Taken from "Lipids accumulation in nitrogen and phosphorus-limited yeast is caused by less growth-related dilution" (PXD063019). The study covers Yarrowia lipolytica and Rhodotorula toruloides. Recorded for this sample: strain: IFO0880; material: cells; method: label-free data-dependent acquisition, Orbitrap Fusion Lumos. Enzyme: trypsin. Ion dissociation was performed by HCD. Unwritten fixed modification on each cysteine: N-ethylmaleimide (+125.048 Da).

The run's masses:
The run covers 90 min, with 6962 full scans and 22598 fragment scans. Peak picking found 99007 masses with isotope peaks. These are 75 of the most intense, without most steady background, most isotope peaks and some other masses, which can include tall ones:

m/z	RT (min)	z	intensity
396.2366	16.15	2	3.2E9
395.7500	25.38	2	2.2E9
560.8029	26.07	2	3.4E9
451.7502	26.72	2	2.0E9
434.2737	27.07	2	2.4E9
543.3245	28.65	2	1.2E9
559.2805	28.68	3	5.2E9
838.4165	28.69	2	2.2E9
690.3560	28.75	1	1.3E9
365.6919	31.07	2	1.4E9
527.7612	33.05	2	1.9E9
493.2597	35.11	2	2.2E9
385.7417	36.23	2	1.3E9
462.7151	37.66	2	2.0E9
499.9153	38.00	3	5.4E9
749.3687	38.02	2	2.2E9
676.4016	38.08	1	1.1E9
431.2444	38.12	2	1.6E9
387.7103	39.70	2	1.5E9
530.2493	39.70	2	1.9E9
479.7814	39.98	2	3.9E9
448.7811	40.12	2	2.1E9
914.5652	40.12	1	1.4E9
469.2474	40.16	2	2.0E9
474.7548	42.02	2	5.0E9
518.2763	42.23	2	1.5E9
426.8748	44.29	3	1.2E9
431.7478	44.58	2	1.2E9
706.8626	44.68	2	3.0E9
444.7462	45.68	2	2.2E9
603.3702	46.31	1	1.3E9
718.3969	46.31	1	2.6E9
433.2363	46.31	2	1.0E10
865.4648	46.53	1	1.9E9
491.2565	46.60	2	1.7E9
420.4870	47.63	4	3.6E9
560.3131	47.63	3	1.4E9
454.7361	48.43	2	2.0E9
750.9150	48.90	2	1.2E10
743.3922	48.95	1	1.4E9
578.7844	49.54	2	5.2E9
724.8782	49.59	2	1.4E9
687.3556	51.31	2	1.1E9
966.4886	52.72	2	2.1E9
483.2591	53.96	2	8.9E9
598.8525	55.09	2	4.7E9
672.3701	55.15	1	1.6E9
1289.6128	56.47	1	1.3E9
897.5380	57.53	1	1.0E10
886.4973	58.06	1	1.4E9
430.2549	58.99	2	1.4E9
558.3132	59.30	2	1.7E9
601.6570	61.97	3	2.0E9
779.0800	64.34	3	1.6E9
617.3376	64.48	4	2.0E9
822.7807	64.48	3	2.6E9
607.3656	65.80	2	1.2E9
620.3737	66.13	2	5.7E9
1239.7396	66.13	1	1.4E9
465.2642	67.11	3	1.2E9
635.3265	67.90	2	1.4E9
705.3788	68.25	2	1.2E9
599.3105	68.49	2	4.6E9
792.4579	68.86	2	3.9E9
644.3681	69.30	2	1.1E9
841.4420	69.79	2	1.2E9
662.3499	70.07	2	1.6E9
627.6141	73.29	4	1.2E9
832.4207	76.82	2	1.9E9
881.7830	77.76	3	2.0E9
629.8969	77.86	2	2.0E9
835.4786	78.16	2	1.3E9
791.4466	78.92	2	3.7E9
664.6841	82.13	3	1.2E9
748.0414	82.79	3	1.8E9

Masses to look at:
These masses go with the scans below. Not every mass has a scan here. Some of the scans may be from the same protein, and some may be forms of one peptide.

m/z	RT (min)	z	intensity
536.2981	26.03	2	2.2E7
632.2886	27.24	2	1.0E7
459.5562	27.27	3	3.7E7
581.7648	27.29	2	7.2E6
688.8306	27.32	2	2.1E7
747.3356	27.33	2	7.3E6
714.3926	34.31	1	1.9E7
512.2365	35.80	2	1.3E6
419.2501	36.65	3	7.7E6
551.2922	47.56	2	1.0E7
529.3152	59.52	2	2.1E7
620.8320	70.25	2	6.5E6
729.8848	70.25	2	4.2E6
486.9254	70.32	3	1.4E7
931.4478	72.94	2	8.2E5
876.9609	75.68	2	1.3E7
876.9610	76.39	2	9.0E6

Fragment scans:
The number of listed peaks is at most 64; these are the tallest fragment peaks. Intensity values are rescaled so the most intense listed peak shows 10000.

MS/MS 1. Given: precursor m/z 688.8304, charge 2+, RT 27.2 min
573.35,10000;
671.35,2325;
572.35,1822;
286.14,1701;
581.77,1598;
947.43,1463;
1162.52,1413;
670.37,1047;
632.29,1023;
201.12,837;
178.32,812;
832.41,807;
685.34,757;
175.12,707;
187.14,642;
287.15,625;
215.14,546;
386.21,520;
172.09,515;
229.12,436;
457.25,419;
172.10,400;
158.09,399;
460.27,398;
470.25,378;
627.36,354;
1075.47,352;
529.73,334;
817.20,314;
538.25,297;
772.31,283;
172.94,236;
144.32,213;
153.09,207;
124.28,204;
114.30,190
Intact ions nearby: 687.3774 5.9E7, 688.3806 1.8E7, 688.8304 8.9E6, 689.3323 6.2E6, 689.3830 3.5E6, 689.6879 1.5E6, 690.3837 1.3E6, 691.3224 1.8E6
Interpretation: ITSQDFTNHASR, probability 99%
Source protein: Mitochondrial aspartate-glutamate transporter AGC1 (FGENESH: predicted gene_9.465, A0A0K3CJZ1)
Annotated peaks:
ion	m/z
y1	175.12
y4	470.25
y6	685.34
y7	832.41
y8	947.43
y9++	538.25
y10	1162.52
y10++	581.77
y11++	632.29
b2	215.14
y1-NH3	158.09
y9-NH3++	529.73
a2	187.14

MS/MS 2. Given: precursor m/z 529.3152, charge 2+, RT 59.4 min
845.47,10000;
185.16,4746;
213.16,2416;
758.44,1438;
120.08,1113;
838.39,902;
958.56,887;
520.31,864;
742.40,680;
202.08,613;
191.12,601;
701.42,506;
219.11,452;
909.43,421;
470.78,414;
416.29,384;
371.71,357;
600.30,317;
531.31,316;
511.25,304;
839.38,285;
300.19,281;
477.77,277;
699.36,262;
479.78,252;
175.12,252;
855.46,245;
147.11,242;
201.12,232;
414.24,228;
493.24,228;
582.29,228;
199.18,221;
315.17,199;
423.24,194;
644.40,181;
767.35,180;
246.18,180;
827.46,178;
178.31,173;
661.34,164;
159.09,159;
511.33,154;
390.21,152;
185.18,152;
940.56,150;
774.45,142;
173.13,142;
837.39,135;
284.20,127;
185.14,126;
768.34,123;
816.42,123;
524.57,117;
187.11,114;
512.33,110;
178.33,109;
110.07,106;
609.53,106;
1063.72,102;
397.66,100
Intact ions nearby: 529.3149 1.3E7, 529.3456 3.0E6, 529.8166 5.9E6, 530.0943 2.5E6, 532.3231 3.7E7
Interpretation: VLSGGLDGLVK, probability 99%
Source protein: BY PROTMAP: gi|472581380|gb|EMS19119.1| U3 small nucleolar RNA-associated protein 15 [Rhodosporidium toruloides NP11] gi|647395432|emb|CDR36842.1| RHTO0S02e07536g1_1 [Rhodosporidium toruloides] (FGENESH: predicted gene_8.258, A0A0K3CIS0)
Annotated peaks:
ion	m/z
y1	147.11
y2	246.18
y4	416.29
y5	531.31
y6	644.40
y7	701.42
y8	758.44
y9	845.47
y9++	423.24
y10	958.56
y10++	479.78
b2	213.16
b3	300.19
b5	414.24
b8	699.36
y9-H2O	827.46
y10-H2O++	470.78
a2	185.16
precursor-H2O++	520.31
int LS-CO	173.13
int LS	201.12
int SGG	202.08
int LSGG	315.17

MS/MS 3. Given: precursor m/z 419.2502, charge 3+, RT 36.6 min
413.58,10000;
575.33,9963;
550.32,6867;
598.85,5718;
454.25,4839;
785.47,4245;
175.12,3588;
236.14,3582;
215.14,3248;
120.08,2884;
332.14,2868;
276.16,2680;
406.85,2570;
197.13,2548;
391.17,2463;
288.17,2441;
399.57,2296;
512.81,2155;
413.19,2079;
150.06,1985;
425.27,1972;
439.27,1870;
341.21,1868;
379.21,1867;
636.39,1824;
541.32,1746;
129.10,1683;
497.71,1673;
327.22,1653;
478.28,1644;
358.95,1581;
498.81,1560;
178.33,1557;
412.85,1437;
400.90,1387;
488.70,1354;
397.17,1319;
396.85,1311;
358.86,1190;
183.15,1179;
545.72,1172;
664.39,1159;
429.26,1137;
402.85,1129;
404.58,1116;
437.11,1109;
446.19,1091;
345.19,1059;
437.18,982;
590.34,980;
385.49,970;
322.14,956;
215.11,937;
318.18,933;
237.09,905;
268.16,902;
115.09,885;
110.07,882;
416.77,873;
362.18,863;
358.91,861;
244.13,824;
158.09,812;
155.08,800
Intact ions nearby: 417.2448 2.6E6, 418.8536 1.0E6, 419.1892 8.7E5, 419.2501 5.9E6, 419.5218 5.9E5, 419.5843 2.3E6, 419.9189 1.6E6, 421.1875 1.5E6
Interpretation: RGTRPLPVFGR, probability 99%
Source protein: BY PROTMAP: gi|472581860|gb|EMS19575.1| long-chain acyl-CoA synthetase [Rhodosporidium toruloides NP11] gi|647402599|emb|CDR48832.1| RHTO0S20e02344g1_1 [Rhodosporidium toruloides] (FGENESH: predicted gene_15.100, A0A0K3CPQ0)
Annotated peaks:
ion	m/z
y1	175.12
y3	379.21
y4	478.28
y5	575.33
y5++	288.17
y7	785.47
y10++	550.32
b3++	158.09
b4++	236.14
b6++	341.21
b8++	439.27
b9++	512.81
b10++	541.32
y2-NH3	215.11
y3-NH3	362.18
b4-NH3	454.25
b5-NH3++	276.16
b6-NH3	664.39
precursor-NH3+++	413.58
int PV	197.13
Imm-F	120.08

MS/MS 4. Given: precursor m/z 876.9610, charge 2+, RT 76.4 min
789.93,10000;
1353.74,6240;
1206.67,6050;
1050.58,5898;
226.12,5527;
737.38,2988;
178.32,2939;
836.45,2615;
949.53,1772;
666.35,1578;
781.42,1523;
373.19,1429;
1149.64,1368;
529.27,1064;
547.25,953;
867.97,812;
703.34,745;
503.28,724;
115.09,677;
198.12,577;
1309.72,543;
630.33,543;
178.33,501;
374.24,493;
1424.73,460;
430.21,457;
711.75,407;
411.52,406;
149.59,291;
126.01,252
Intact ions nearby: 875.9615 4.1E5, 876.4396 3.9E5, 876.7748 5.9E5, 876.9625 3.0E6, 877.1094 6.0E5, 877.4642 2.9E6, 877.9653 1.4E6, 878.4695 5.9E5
Interpretation: SSPQFGVTLVAYENLK, probability 99%
Source protein: Mitochondrial aspartate-glutamate transporter AGC1 (FGENESH: predicted gene_9.465, A0A0K3CJZ1)
Annotated peaks:
ion	m/z
y3	374.24
y4	503.28
y5	666.35
y6	737.38
y7	836.45
y8	949.53
y9	1050.58
y10	1149.64
y11	1206.67
y12	1353.74
y14++	789.93
b5	547.25
b7	703.34
y14-NH3++	781.42
int PQ-CO	198.12
int PQ	226.12
int PQF	373.19
int PQFG	430.21

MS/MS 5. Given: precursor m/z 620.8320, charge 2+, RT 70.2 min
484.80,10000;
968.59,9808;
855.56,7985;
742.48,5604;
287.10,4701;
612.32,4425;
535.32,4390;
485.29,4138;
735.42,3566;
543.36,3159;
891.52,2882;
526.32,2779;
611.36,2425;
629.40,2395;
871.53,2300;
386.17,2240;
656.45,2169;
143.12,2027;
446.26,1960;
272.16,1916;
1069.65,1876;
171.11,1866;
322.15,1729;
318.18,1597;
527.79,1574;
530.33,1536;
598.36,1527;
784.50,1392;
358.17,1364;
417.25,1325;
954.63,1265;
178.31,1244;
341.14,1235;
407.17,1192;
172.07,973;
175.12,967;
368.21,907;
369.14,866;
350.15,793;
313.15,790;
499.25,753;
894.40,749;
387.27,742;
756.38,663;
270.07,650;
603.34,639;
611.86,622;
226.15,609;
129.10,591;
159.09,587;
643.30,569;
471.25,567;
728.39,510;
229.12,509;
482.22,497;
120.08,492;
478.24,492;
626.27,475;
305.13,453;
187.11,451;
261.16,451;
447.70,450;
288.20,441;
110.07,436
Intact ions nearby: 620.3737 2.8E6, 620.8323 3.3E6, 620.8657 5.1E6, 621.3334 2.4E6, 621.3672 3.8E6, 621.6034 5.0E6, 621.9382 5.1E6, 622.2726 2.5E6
Interpretation: WYGVHLPNVR, probability 99%
Source protein: Cytochrome c oxidase subunit 9, mitochondrial (FGENESH: predicted gene_16.163, A0A0K3CVF5)
Annotated peaks:
ion	m/z
y1	175.12
y4	485.29
y5	598.36
y6	735.42
y6++	368.21
y8	891.52
y8++	446.26
y9++	527.79
b2	350.15
b3	407.17
b5	643.30
b5++	322.15
b6	756.38
b5-H2O++	313.15
a6	728.39
precursor-NH3++	612.32
Imm-H	110.07
Imm-W	159.09

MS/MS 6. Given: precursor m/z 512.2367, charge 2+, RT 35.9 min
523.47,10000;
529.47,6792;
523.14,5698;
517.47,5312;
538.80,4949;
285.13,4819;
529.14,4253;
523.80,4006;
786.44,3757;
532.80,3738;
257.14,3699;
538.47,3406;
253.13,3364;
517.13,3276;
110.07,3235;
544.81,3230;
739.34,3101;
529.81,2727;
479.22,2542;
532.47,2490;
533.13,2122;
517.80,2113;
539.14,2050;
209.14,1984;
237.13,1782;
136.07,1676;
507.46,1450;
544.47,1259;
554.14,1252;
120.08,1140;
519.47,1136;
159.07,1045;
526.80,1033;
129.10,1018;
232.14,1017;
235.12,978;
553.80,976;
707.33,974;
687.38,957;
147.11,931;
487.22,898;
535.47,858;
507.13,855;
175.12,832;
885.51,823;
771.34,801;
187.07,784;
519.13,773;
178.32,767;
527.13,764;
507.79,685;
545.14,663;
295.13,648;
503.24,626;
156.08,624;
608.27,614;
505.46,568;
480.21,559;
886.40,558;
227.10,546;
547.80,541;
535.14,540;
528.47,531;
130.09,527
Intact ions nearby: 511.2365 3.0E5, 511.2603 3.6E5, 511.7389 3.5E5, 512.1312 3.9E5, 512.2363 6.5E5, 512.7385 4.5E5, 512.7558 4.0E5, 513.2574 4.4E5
Interpretation: HFPYPEPH, probability 95%
Source protein: Mitochondrial aspartate-glutamate transporter AGC1 (FGENESH: predicted gene_9.465, A0A0K3CJZ1)
Annotated peaks:
ion	m/z
y1	156.08
y2	253.13
y4	479.22
y6	739.34
y7	886.40
b2	285.13
b6	771.34
y2-H2O	235.12
a2	257.14
int PYPE	487.22
Imm-H	110.07
Imm-F	120.08
Imm-Y	136.07

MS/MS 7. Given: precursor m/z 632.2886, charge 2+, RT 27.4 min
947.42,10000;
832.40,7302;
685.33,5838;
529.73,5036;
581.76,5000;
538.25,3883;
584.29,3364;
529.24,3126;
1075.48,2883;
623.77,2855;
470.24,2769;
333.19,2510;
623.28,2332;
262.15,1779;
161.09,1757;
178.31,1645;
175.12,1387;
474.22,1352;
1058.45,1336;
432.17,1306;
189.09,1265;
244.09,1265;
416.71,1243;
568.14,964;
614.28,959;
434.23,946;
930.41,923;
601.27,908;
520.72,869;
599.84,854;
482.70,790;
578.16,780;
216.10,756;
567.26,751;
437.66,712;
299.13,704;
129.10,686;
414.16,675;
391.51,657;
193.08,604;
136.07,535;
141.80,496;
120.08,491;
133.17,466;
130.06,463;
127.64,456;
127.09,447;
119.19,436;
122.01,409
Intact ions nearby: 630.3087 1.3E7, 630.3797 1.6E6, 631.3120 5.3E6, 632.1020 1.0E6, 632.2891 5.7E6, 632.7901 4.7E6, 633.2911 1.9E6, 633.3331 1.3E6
Compared with scan 1, the neutral mass is about 113.08 Da lighter. Shared peaks include that scan's y1, y4, y6, y7, y8, y9++ and y10++.
Interpretation: TSQDFTNHASR, probability 99%
Source protein: Mitochondrial aspartate-glutamate transporter AGC1 (FGENESH: predicted gene_9.465, A0A0K3CJZ1)
Annotated peaks:
ion	m/z
y1	175.12
y2	262.15
y3	333.19
y4	470.24
y5	584.29
y6	685.33
y7	832.40
y7++	416.71
y8	947.42
y8++	474.22
y9	1075.48
y9++	538.25
y10++	581.76
b2	189.09
b4	432.17
y5-NH3	567.26
y8-NH3	930.41
y9-NH3	1058.45
y9-H2O++	529.24
y9-NH3++	529.73
b3-H2O	299.13
b4-H2O	414.16
a2	161.09
precursor-H2O++	623.28
precursor-NH3++	623.77
int SQ	216.10
int QD	244.09
Imm-F	120.08

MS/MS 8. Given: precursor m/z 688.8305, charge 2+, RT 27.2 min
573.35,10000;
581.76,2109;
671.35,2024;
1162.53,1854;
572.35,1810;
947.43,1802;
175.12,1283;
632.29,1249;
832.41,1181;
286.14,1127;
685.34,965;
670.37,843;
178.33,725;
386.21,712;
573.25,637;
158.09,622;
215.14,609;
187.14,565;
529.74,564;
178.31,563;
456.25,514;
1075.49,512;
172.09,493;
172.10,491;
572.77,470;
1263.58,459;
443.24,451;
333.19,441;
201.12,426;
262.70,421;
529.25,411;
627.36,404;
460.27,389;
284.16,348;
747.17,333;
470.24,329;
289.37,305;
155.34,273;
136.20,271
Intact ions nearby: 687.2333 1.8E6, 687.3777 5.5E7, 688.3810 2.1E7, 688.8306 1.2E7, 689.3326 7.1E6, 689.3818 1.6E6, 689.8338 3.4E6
The same precursor as scan 1 and at about the same time. The peaks in common include that scan's y1, y4, y6, y7, y8, y10, y10++ and y11++.
Interpretation: ITSQDFTNHASR, probability 99%
Source protein: Mitochondrial aspartate-glutamate transporter AGC1 (FGENESH: predicted gene_9.465, A0A0K3CJZ1)
Annotated peaks:
ion	m/z
y1	175.12
y3	333.19
y4	470.24
y6	685.34
y7	832.41
y8	947.43
y9	1075.49
y10	1162.53
y10++	581.76
y11	1263.58
y11++	632.29
b2	215.14
y1-NH3	158.09
y9-H2O++	529.25
y9-NH3++	529.74
y10-H2O++	572.77
y10-NH3++	573.25
b3-H2O	284.16
a2	187.14

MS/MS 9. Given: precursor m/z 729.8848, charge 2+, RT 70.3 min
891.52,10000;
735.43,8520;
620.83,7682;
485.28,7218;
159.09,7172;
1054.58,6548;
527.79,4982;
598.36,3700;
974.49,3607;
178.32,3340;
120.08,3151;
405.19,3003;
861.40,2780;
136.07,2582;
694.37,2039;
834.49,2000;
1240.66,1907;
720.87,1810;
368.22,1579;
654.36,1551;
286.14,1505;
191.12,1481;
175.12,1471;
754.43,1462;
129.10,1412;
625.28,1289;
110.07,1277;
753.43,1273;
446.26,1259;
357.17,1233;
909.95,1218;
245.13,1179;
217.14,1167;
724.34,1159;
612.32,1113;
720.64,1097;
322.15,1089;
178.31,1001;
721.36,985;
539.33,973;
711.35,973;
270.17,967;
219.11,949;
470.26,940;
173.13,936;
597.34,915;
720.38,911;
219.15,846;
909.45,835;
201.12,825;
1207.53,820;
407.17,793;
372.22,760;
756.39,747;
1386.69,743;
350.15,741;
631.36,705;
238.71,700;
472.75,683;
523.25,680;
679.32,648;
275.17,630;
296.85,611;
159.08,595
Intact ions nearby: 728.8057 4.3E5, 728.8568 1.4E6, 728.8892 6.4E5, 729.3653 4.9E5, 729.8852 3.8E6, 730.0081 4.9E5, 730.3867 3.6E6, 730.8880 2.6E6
Compared with scan 5, this peptide measures about 218.11 Da heavier. The two peak together, so the shorter may have broken off the longer in the ion source. Shared peaks include scan 5's y1, y4, y5, y6, y6++, y8, y8++ and y9++. Moved by the same mass: scan 5's b3 to 625.28 (b5 here), b5 to 861.40 (b7 here), b6 to 974.49 (b8 here).
Interpretation: AFWYGVHLPNVR, probability 99%
Source protein: Cytochrome c oxidase subunit 9, mitochondrial (FGENESH: predicted gene_16.163, A0A0K3CVF5)
Annotated peaks:
ion	m/z
y1	175.12
y4	485.28
y5	598.36
y6	735.43
y6++	368.22
y7	834.49
y8	891.52
y8++	446.26
y9	1054.58
y9++	527.79
y10	1240.66
y10++	620.83
y11++	694.37
b2	219.11
b3	405.19
b5	625.28
b6	724.34
b7	861.40
b8	974.49
y10-NH3++	612.32
a2	191.12
precursor-H2O++	720.87
int WY-CO	322.15
int WY	350.15
int WYG	407.17
Imm-H	110.07
Imm-F	120.08
Imm-Y	136.07
Imm-W	159.09

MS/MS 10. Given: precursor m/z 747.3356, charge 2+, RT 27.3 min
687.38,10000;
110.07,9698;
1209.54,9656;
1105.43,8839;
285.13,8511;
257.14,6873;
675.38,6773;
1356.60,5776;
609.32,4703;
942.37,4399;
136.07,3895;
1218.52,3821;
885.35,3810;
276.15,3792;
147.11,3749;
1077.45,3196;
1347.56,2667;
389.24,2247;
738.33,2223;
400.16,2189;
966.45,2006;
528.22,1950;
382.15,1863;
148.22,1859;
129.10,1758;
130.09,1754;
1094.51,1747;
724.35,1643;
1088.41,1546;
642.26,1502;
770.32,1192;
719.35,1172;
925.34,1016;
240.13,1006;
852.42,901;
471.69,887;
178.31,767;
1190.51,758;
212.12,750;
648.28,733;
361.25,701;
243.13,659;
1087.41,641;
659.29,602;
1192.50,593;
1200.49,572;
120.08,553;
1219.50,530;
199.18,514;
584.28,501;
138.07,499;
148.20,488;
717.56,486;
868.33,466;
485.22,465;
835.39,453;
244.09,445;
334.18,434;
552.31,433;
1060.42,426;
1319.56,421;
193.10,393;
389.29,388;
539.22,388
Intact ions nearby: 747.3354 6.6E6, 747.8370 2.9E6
Interpretation: HFDQNQDGYIEK, probability 99%
Source protein: Mitochondrial aspartate-glutamate transporter AGC1 (FGENESH: predicted gene_9.465, A0A0K3CJZ1)
Annotated peaks:
ion	m/z
y1	147.11
y2	276.15
y3	389.24
y5	609.32
y6	724.35
y7	852.42
y8	966.45
y9	1094.51
y10	1209.54
y11	1356.60
b2	285.13
b3	400.16
b4	528.22
b5	642.26
b6	770.32
b7	885.35
b8	942.37
b8++	471.69
b9	1105.43
b10	1218.52
b11	1347.56
y1-H2O	129.10
y1-NH3	130.09
y10-NH3	1192.50
b3-H2O	382.15
b7-NH3	868.33
b8-NH3	925.34
b9-NH3	1088.41
a2	257.14
a10	1190.51
a11	1319.56
precursor-H2O++	738.33
int IE	243.13
int DQ	244.09
int GYI	334.18
Imm-H	110.07
Imm-F	120.08
Imm-Y	136.07

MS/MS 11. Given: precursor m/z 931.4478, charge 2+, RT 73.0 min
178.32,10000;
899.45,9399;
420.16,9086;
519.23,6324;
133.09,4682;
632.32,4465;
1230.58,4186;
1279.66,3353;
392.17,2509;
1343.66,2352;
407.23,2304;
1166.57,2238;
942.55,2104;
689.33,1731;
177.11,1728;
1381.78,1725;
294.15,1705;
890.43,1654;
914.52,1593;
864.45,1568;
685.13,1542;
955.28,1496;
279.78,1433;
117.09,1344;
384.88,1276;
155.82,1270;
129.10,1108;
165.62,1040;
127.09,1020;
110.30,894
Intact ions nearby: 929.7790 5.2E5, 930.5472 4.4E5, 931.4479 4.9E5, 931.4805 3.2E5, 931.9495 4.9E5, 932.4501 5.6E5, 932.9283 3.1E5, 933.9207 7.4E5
Interpretation: AN[Ammonia-loss]GGHVLGFNEFTQLM[Oxidation]K, probability 35%; else another sequence or form, probability 65%
Source protein: Mitochondrial aspartate-glutamate transporter AGC1 (FGENESH: predicted gene_9.465, A0A0K3CJZ1), if the peptide is right
Annotated peaks:
ion	m/z
y2	294.15
y3	407.23
y10	1230.58
y11	1343.66
b5	420.16
b6	519.23
b7	632.32
b8	689.33
y1-H2O	129.10
y11-CH4SO	1279.66
a5	392.17
precursor-CH4SO++	899.45

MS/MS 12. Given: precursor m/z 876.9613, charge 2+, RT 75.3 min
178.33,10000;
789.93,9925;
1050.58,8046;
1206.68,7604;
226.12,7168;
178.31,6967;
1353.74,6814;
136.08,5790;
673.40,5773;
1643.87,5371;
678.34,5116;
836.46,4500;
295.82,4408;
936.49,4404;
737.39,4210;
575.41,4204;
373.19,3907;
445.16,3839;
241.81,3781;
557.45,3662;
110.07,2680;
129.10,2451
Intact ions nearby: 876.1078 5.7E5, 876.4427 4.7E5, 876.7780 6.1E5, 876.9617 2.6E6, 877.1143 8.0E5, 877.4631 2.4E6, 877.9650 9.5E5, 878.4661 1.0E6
Same precursor as scan 4. The peaks in common include scan 4's y6, y7, y9, y11, y12 and y14++.
Interpretation: SSPQFGVTLVAYENLK, probability 90%
Source protein: Mitochondrial aspartate-glutamate transporter AGC1 (FGENESH: predicted gene_9.465, A0A0K3CJZ1)
Annotated peaks:
ion	m/z
y6	737.39
y7	836.46
y9	1050.58
y11	1206.68
y12	1353.74
y14++	789.93
y1-H2O	129.10
Imm-Y	136.08

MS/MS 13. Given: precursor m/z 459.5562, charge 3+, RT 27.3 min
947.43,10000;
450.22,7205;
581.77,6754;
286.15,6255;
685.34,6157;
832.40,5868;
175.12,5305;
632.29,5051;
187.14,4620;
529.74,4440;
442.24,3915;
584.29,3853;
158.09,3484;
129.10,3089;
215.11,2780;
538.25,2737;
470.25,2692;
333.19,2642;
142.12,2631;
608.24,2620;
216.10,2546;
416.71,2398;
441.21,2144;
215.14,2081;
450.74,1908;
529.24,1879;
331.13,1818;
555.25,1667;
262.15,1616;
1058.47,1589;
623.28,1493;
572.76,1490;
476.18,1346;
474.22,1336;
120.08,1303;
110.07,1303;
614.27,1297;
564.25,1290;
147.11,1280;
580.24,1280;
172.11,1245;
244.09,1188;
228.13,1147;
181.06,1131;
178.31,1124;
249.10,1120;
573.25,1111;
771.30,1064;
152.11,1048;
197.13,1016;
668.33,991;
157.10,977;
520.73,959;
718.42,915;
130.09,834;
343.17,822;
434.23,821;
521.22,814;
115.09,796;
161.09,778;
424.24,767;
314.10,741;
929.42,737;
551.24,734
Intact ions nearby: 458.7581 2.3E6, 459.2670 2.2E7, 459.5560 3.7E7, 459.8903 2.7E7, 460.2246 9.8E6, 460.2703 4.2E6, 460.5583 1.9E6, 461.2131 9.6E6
Same neutral mass as scan 8, in a different charge state and at about the same time. Shared peaks include that scan's y1, y3, y4, y6, y7, y8, y10++ and y11++.
Interpretation: ITSQDFTNHASR, probability 99%
Source protein: Mitochondrial aspartate-glutamate transporter AGC1 (FGENESH: predicted gene_9.465, A0A0K3CJZ1)
Annotated peaks:
ion	m/z
y1	175.12
y2	262.15
y3	333.19
y4	470.25
y5	584.29
y6	685.34
y6++	343.17
y7	832.40
y7++	416.71
y8	947.43
y8++	474.22
y9++	538.25
y10++	581.77
y11++	632.29
b2	215.14
y1-NH3	158.09
y8-H2O	929.42
y9-NH3	1058.47
y9-H2O++	529.24
y9-NH3++	529.74
y10-H2O++	572.76
y10-NH3++	573.25
y11-H2O++	623.28
b2-H2O	197.13
a2	187.14
int SQ	216.10
int QD	244.09
int SQD	331.13
Imm-H	110.07
Imm-F	120.08

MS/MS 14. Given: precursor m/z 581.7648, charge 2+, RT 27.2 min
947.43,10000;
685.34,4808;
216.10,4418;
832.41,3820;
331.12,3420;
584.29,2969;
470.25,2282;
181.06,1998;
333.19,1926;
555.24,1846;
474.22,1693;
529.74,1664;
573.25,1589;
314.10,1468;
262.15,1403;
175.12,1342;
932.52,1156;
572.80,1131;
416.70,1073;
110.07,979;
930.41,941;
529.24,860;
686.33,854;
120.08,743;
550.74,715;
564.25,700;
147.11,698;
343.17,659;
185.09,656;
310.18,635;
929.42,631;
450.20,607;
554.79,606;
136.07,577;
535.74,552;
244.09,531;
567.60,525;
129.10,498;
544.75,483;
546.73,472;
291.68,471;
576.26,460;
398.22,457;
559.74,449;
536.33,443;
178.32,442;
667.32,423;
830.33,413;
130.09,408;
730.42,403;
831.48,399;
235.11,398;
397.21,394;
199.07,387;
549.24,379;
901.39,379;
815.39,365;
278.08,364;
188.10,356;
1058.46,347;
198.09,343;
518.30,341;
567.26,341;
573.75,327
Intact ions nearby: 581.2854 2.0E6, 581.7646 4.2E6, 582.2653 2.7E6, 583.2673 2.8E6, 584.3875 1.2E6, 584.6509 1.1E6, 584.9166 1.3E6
Compared with scan 7, this peptide measures about 101.05 Da lighter. Shared peaks include that scan's y3, y4, y5, y6, y7, y7++, y8 and y8++. Moved by the same mass: that scan's b4 to 331.12 (b3 here).
Interpretation: SQDFTNHASR, probability 99%
Source protein: Mitochondrial aspartate-glutamate transporter AGC1 (FGENESH: predicted gene_9.465, A0A0K3CJZ1)
Annotated peaks:
ion	m/z
y1	175.12
y2	262.15
y3	333.19
y4	470.25
y5	584.29
y6	685.34
y6++	343.17
y7	832.41
y7++	416.70
y8	947.43
y8++	474.22
b2	216.10
b3	331.12
b7	830.33
y5-NH3	567.26
y6-H2O	667.32
y8-H2O	929.42
y8-NH3	930.41
y9-NH3	1058.46
y9-H2O++	529.24
y9-NH3++	529.74
b2-H2O	198.09
b2-NH3	199.07
b3-NH3	314.10
a2	188.10
precursor-NH3++	573.25
int QD	244.09
Imm-H	110.07
Imm-F	120.08

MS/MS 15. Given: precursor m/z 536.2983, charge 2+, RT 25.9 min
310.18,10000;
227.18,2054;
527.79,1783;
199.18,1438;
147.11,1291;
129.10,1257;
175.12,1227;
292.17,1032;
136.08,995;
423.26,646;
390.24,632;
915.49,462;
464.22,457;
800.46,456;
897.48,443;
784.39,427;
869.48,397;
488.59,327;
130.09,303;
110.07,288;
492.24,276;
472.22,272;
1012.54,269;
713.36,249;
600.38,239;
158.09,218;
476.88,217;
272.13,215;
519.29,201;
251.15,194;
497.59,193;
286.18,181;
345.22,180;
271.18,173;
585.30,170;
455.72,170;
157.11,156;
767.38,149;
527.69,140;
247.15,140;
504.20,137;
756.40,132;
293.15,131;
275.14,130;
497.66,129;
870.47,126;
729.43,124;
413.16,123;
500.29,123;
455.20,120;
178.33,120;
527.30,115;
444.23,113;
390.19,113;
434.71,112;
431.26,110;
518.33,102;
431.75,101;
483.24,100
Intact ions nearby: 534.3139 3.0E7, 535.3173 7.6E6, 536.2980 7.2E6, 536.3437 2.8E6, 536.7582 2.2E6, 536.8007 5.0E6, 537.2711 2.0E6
Interpretation: RDAEIQAIR, probability 99%
Source protein: Tr-type G domain-containing protein (AAT19DRAFT_13326, A0A2T0AE85)
Annotated peaks:
ion	m/z
y1	175.12
y5	600.38
y6	729.43
y7	800.46
y8	915.49
b2	272.13
b4	472.22
b5	585.30
b5++	293.15
b6	713.36
b7	784.39
b8	897.48
y1-H2O	157.11
y1-NH3	158.09
y2-NH3	271.18
b7-NH3	767.38
a7	756.40
a8	869.48
precursor-H2O++	527.30
precursor-NH3++	527.79

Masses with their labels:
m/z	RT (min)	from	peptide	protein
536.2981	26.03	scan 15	RDAEIQAIR	Tr-type G domain-containing protein (A0A2T0AE85)
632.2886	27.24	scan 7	TSQDFTNHASR	Mitochondrial aspartate-glutamate transporter AGC1 (A0A0K3CJZ1)
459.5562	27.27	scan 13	ITSQDFTNHASR	Mitochondrial aspartate-glutamate transporter AGC1 (A0A0K3CJZ1)
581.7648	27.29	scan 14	SQDFTNHASR	Mitochondrial aspartate-glutamate transporter AGC1 (A0A0K3CJZ1)
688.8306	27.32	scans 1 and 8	ITSQDFTNHASR	Mitochondrial aspartate-glutamate transporter AGC1 (A0A0K3CJZ1)
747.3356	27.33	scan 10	HFDQNQDGYIEK	Mitochondrial aspartate-glutamate transporter AGC1 (A0A0K3CJZ1)
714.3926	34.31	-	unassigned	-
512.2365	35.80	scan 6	HFPYPEPH	Mitochondrial aspartate-glutamate transporter AGC1 (A0A0K3CJZ1)
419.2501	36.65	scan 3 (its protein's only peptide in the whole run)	RGTRPLPVFGR	BY PROTMAP: gi|472581860|gb|EMS19575.1| long-chain acyl-CoA synthetase [Rhodosporidium toruloides NP11] gi|647402599|emb|CDR48832.1| RHTO0S20e02344g1_1 [Rhodosporidium toruloides] (A0A0K3CPQ0) (rests on one peptide)
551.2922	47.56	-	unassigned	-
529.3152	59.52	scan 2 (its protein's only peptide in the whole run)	VLSGGLDGLVK	BY PROTMAP: gi|472581380|gb|EMS19119.1| U3 small nucleolar RNA-associated protein 15 [Rhodosporidium toruloides NP11] gi|647395432|emb|CDR36842.1| RHTO0S02e07536g1_1 [Rhodosporidium toruloides] (A0A0K3CIS0) (rests on one peptide)
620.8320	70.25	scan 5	WYGVHLPNVR	Cytochrome c oxidase subunit 9, mitochondrial (A0A0K3CVF5)
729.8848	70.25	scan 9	AFWYGVHLPNVR	Cytochrome c oxidase subunit 9, mitochondrial (A0A0K3CVF5)
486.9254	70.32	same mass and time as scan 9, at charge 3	AFWYGVHLPNVR	Cytochrome c oxidase subunit 9, mitochondrial (A0A0K3CVF5)
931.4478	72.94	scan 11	AN[Ammonia-loss]GGHVLGFNEFTQLM[Oxidation]K (only a guess)	Mitochondrial aspartate-glutamate transporter AGC1 (A0A0K3CJZ1), if the peptide is right
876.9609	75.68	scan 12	SSPQFGVTLVAYENLK	Mitochondrial aspartate-glutamate transporter AGC1 (A0A0K3CJZ1)
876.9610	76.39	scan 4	SSPQFGVTLVAYENLK	Mitochondrial aspartate-glutamate transporter AGC1 (A0A0K3CJZ1)

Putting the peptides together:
- Scans 1, 4, 6, 7, 8, 10, 12, 13 and 14: 6 peptides of Mitochondrial aspartate-glutamate transporter AGC1 (FGENESH: predicted gene_9.465, A0A0K3CJZ1). These scans cover residues 203-214, 283-294, 629-644 and 646-653 of its 693 residues. Scan 11 may belong here too.
- Scans 5 and 9: 2 peptides of Cytochrome c oxidase subunit 9, mitochondrial (FGENESH: predicted gene_16.163, A0A0K3CVF5). These scans cover residues 31-42 of its 61 residues.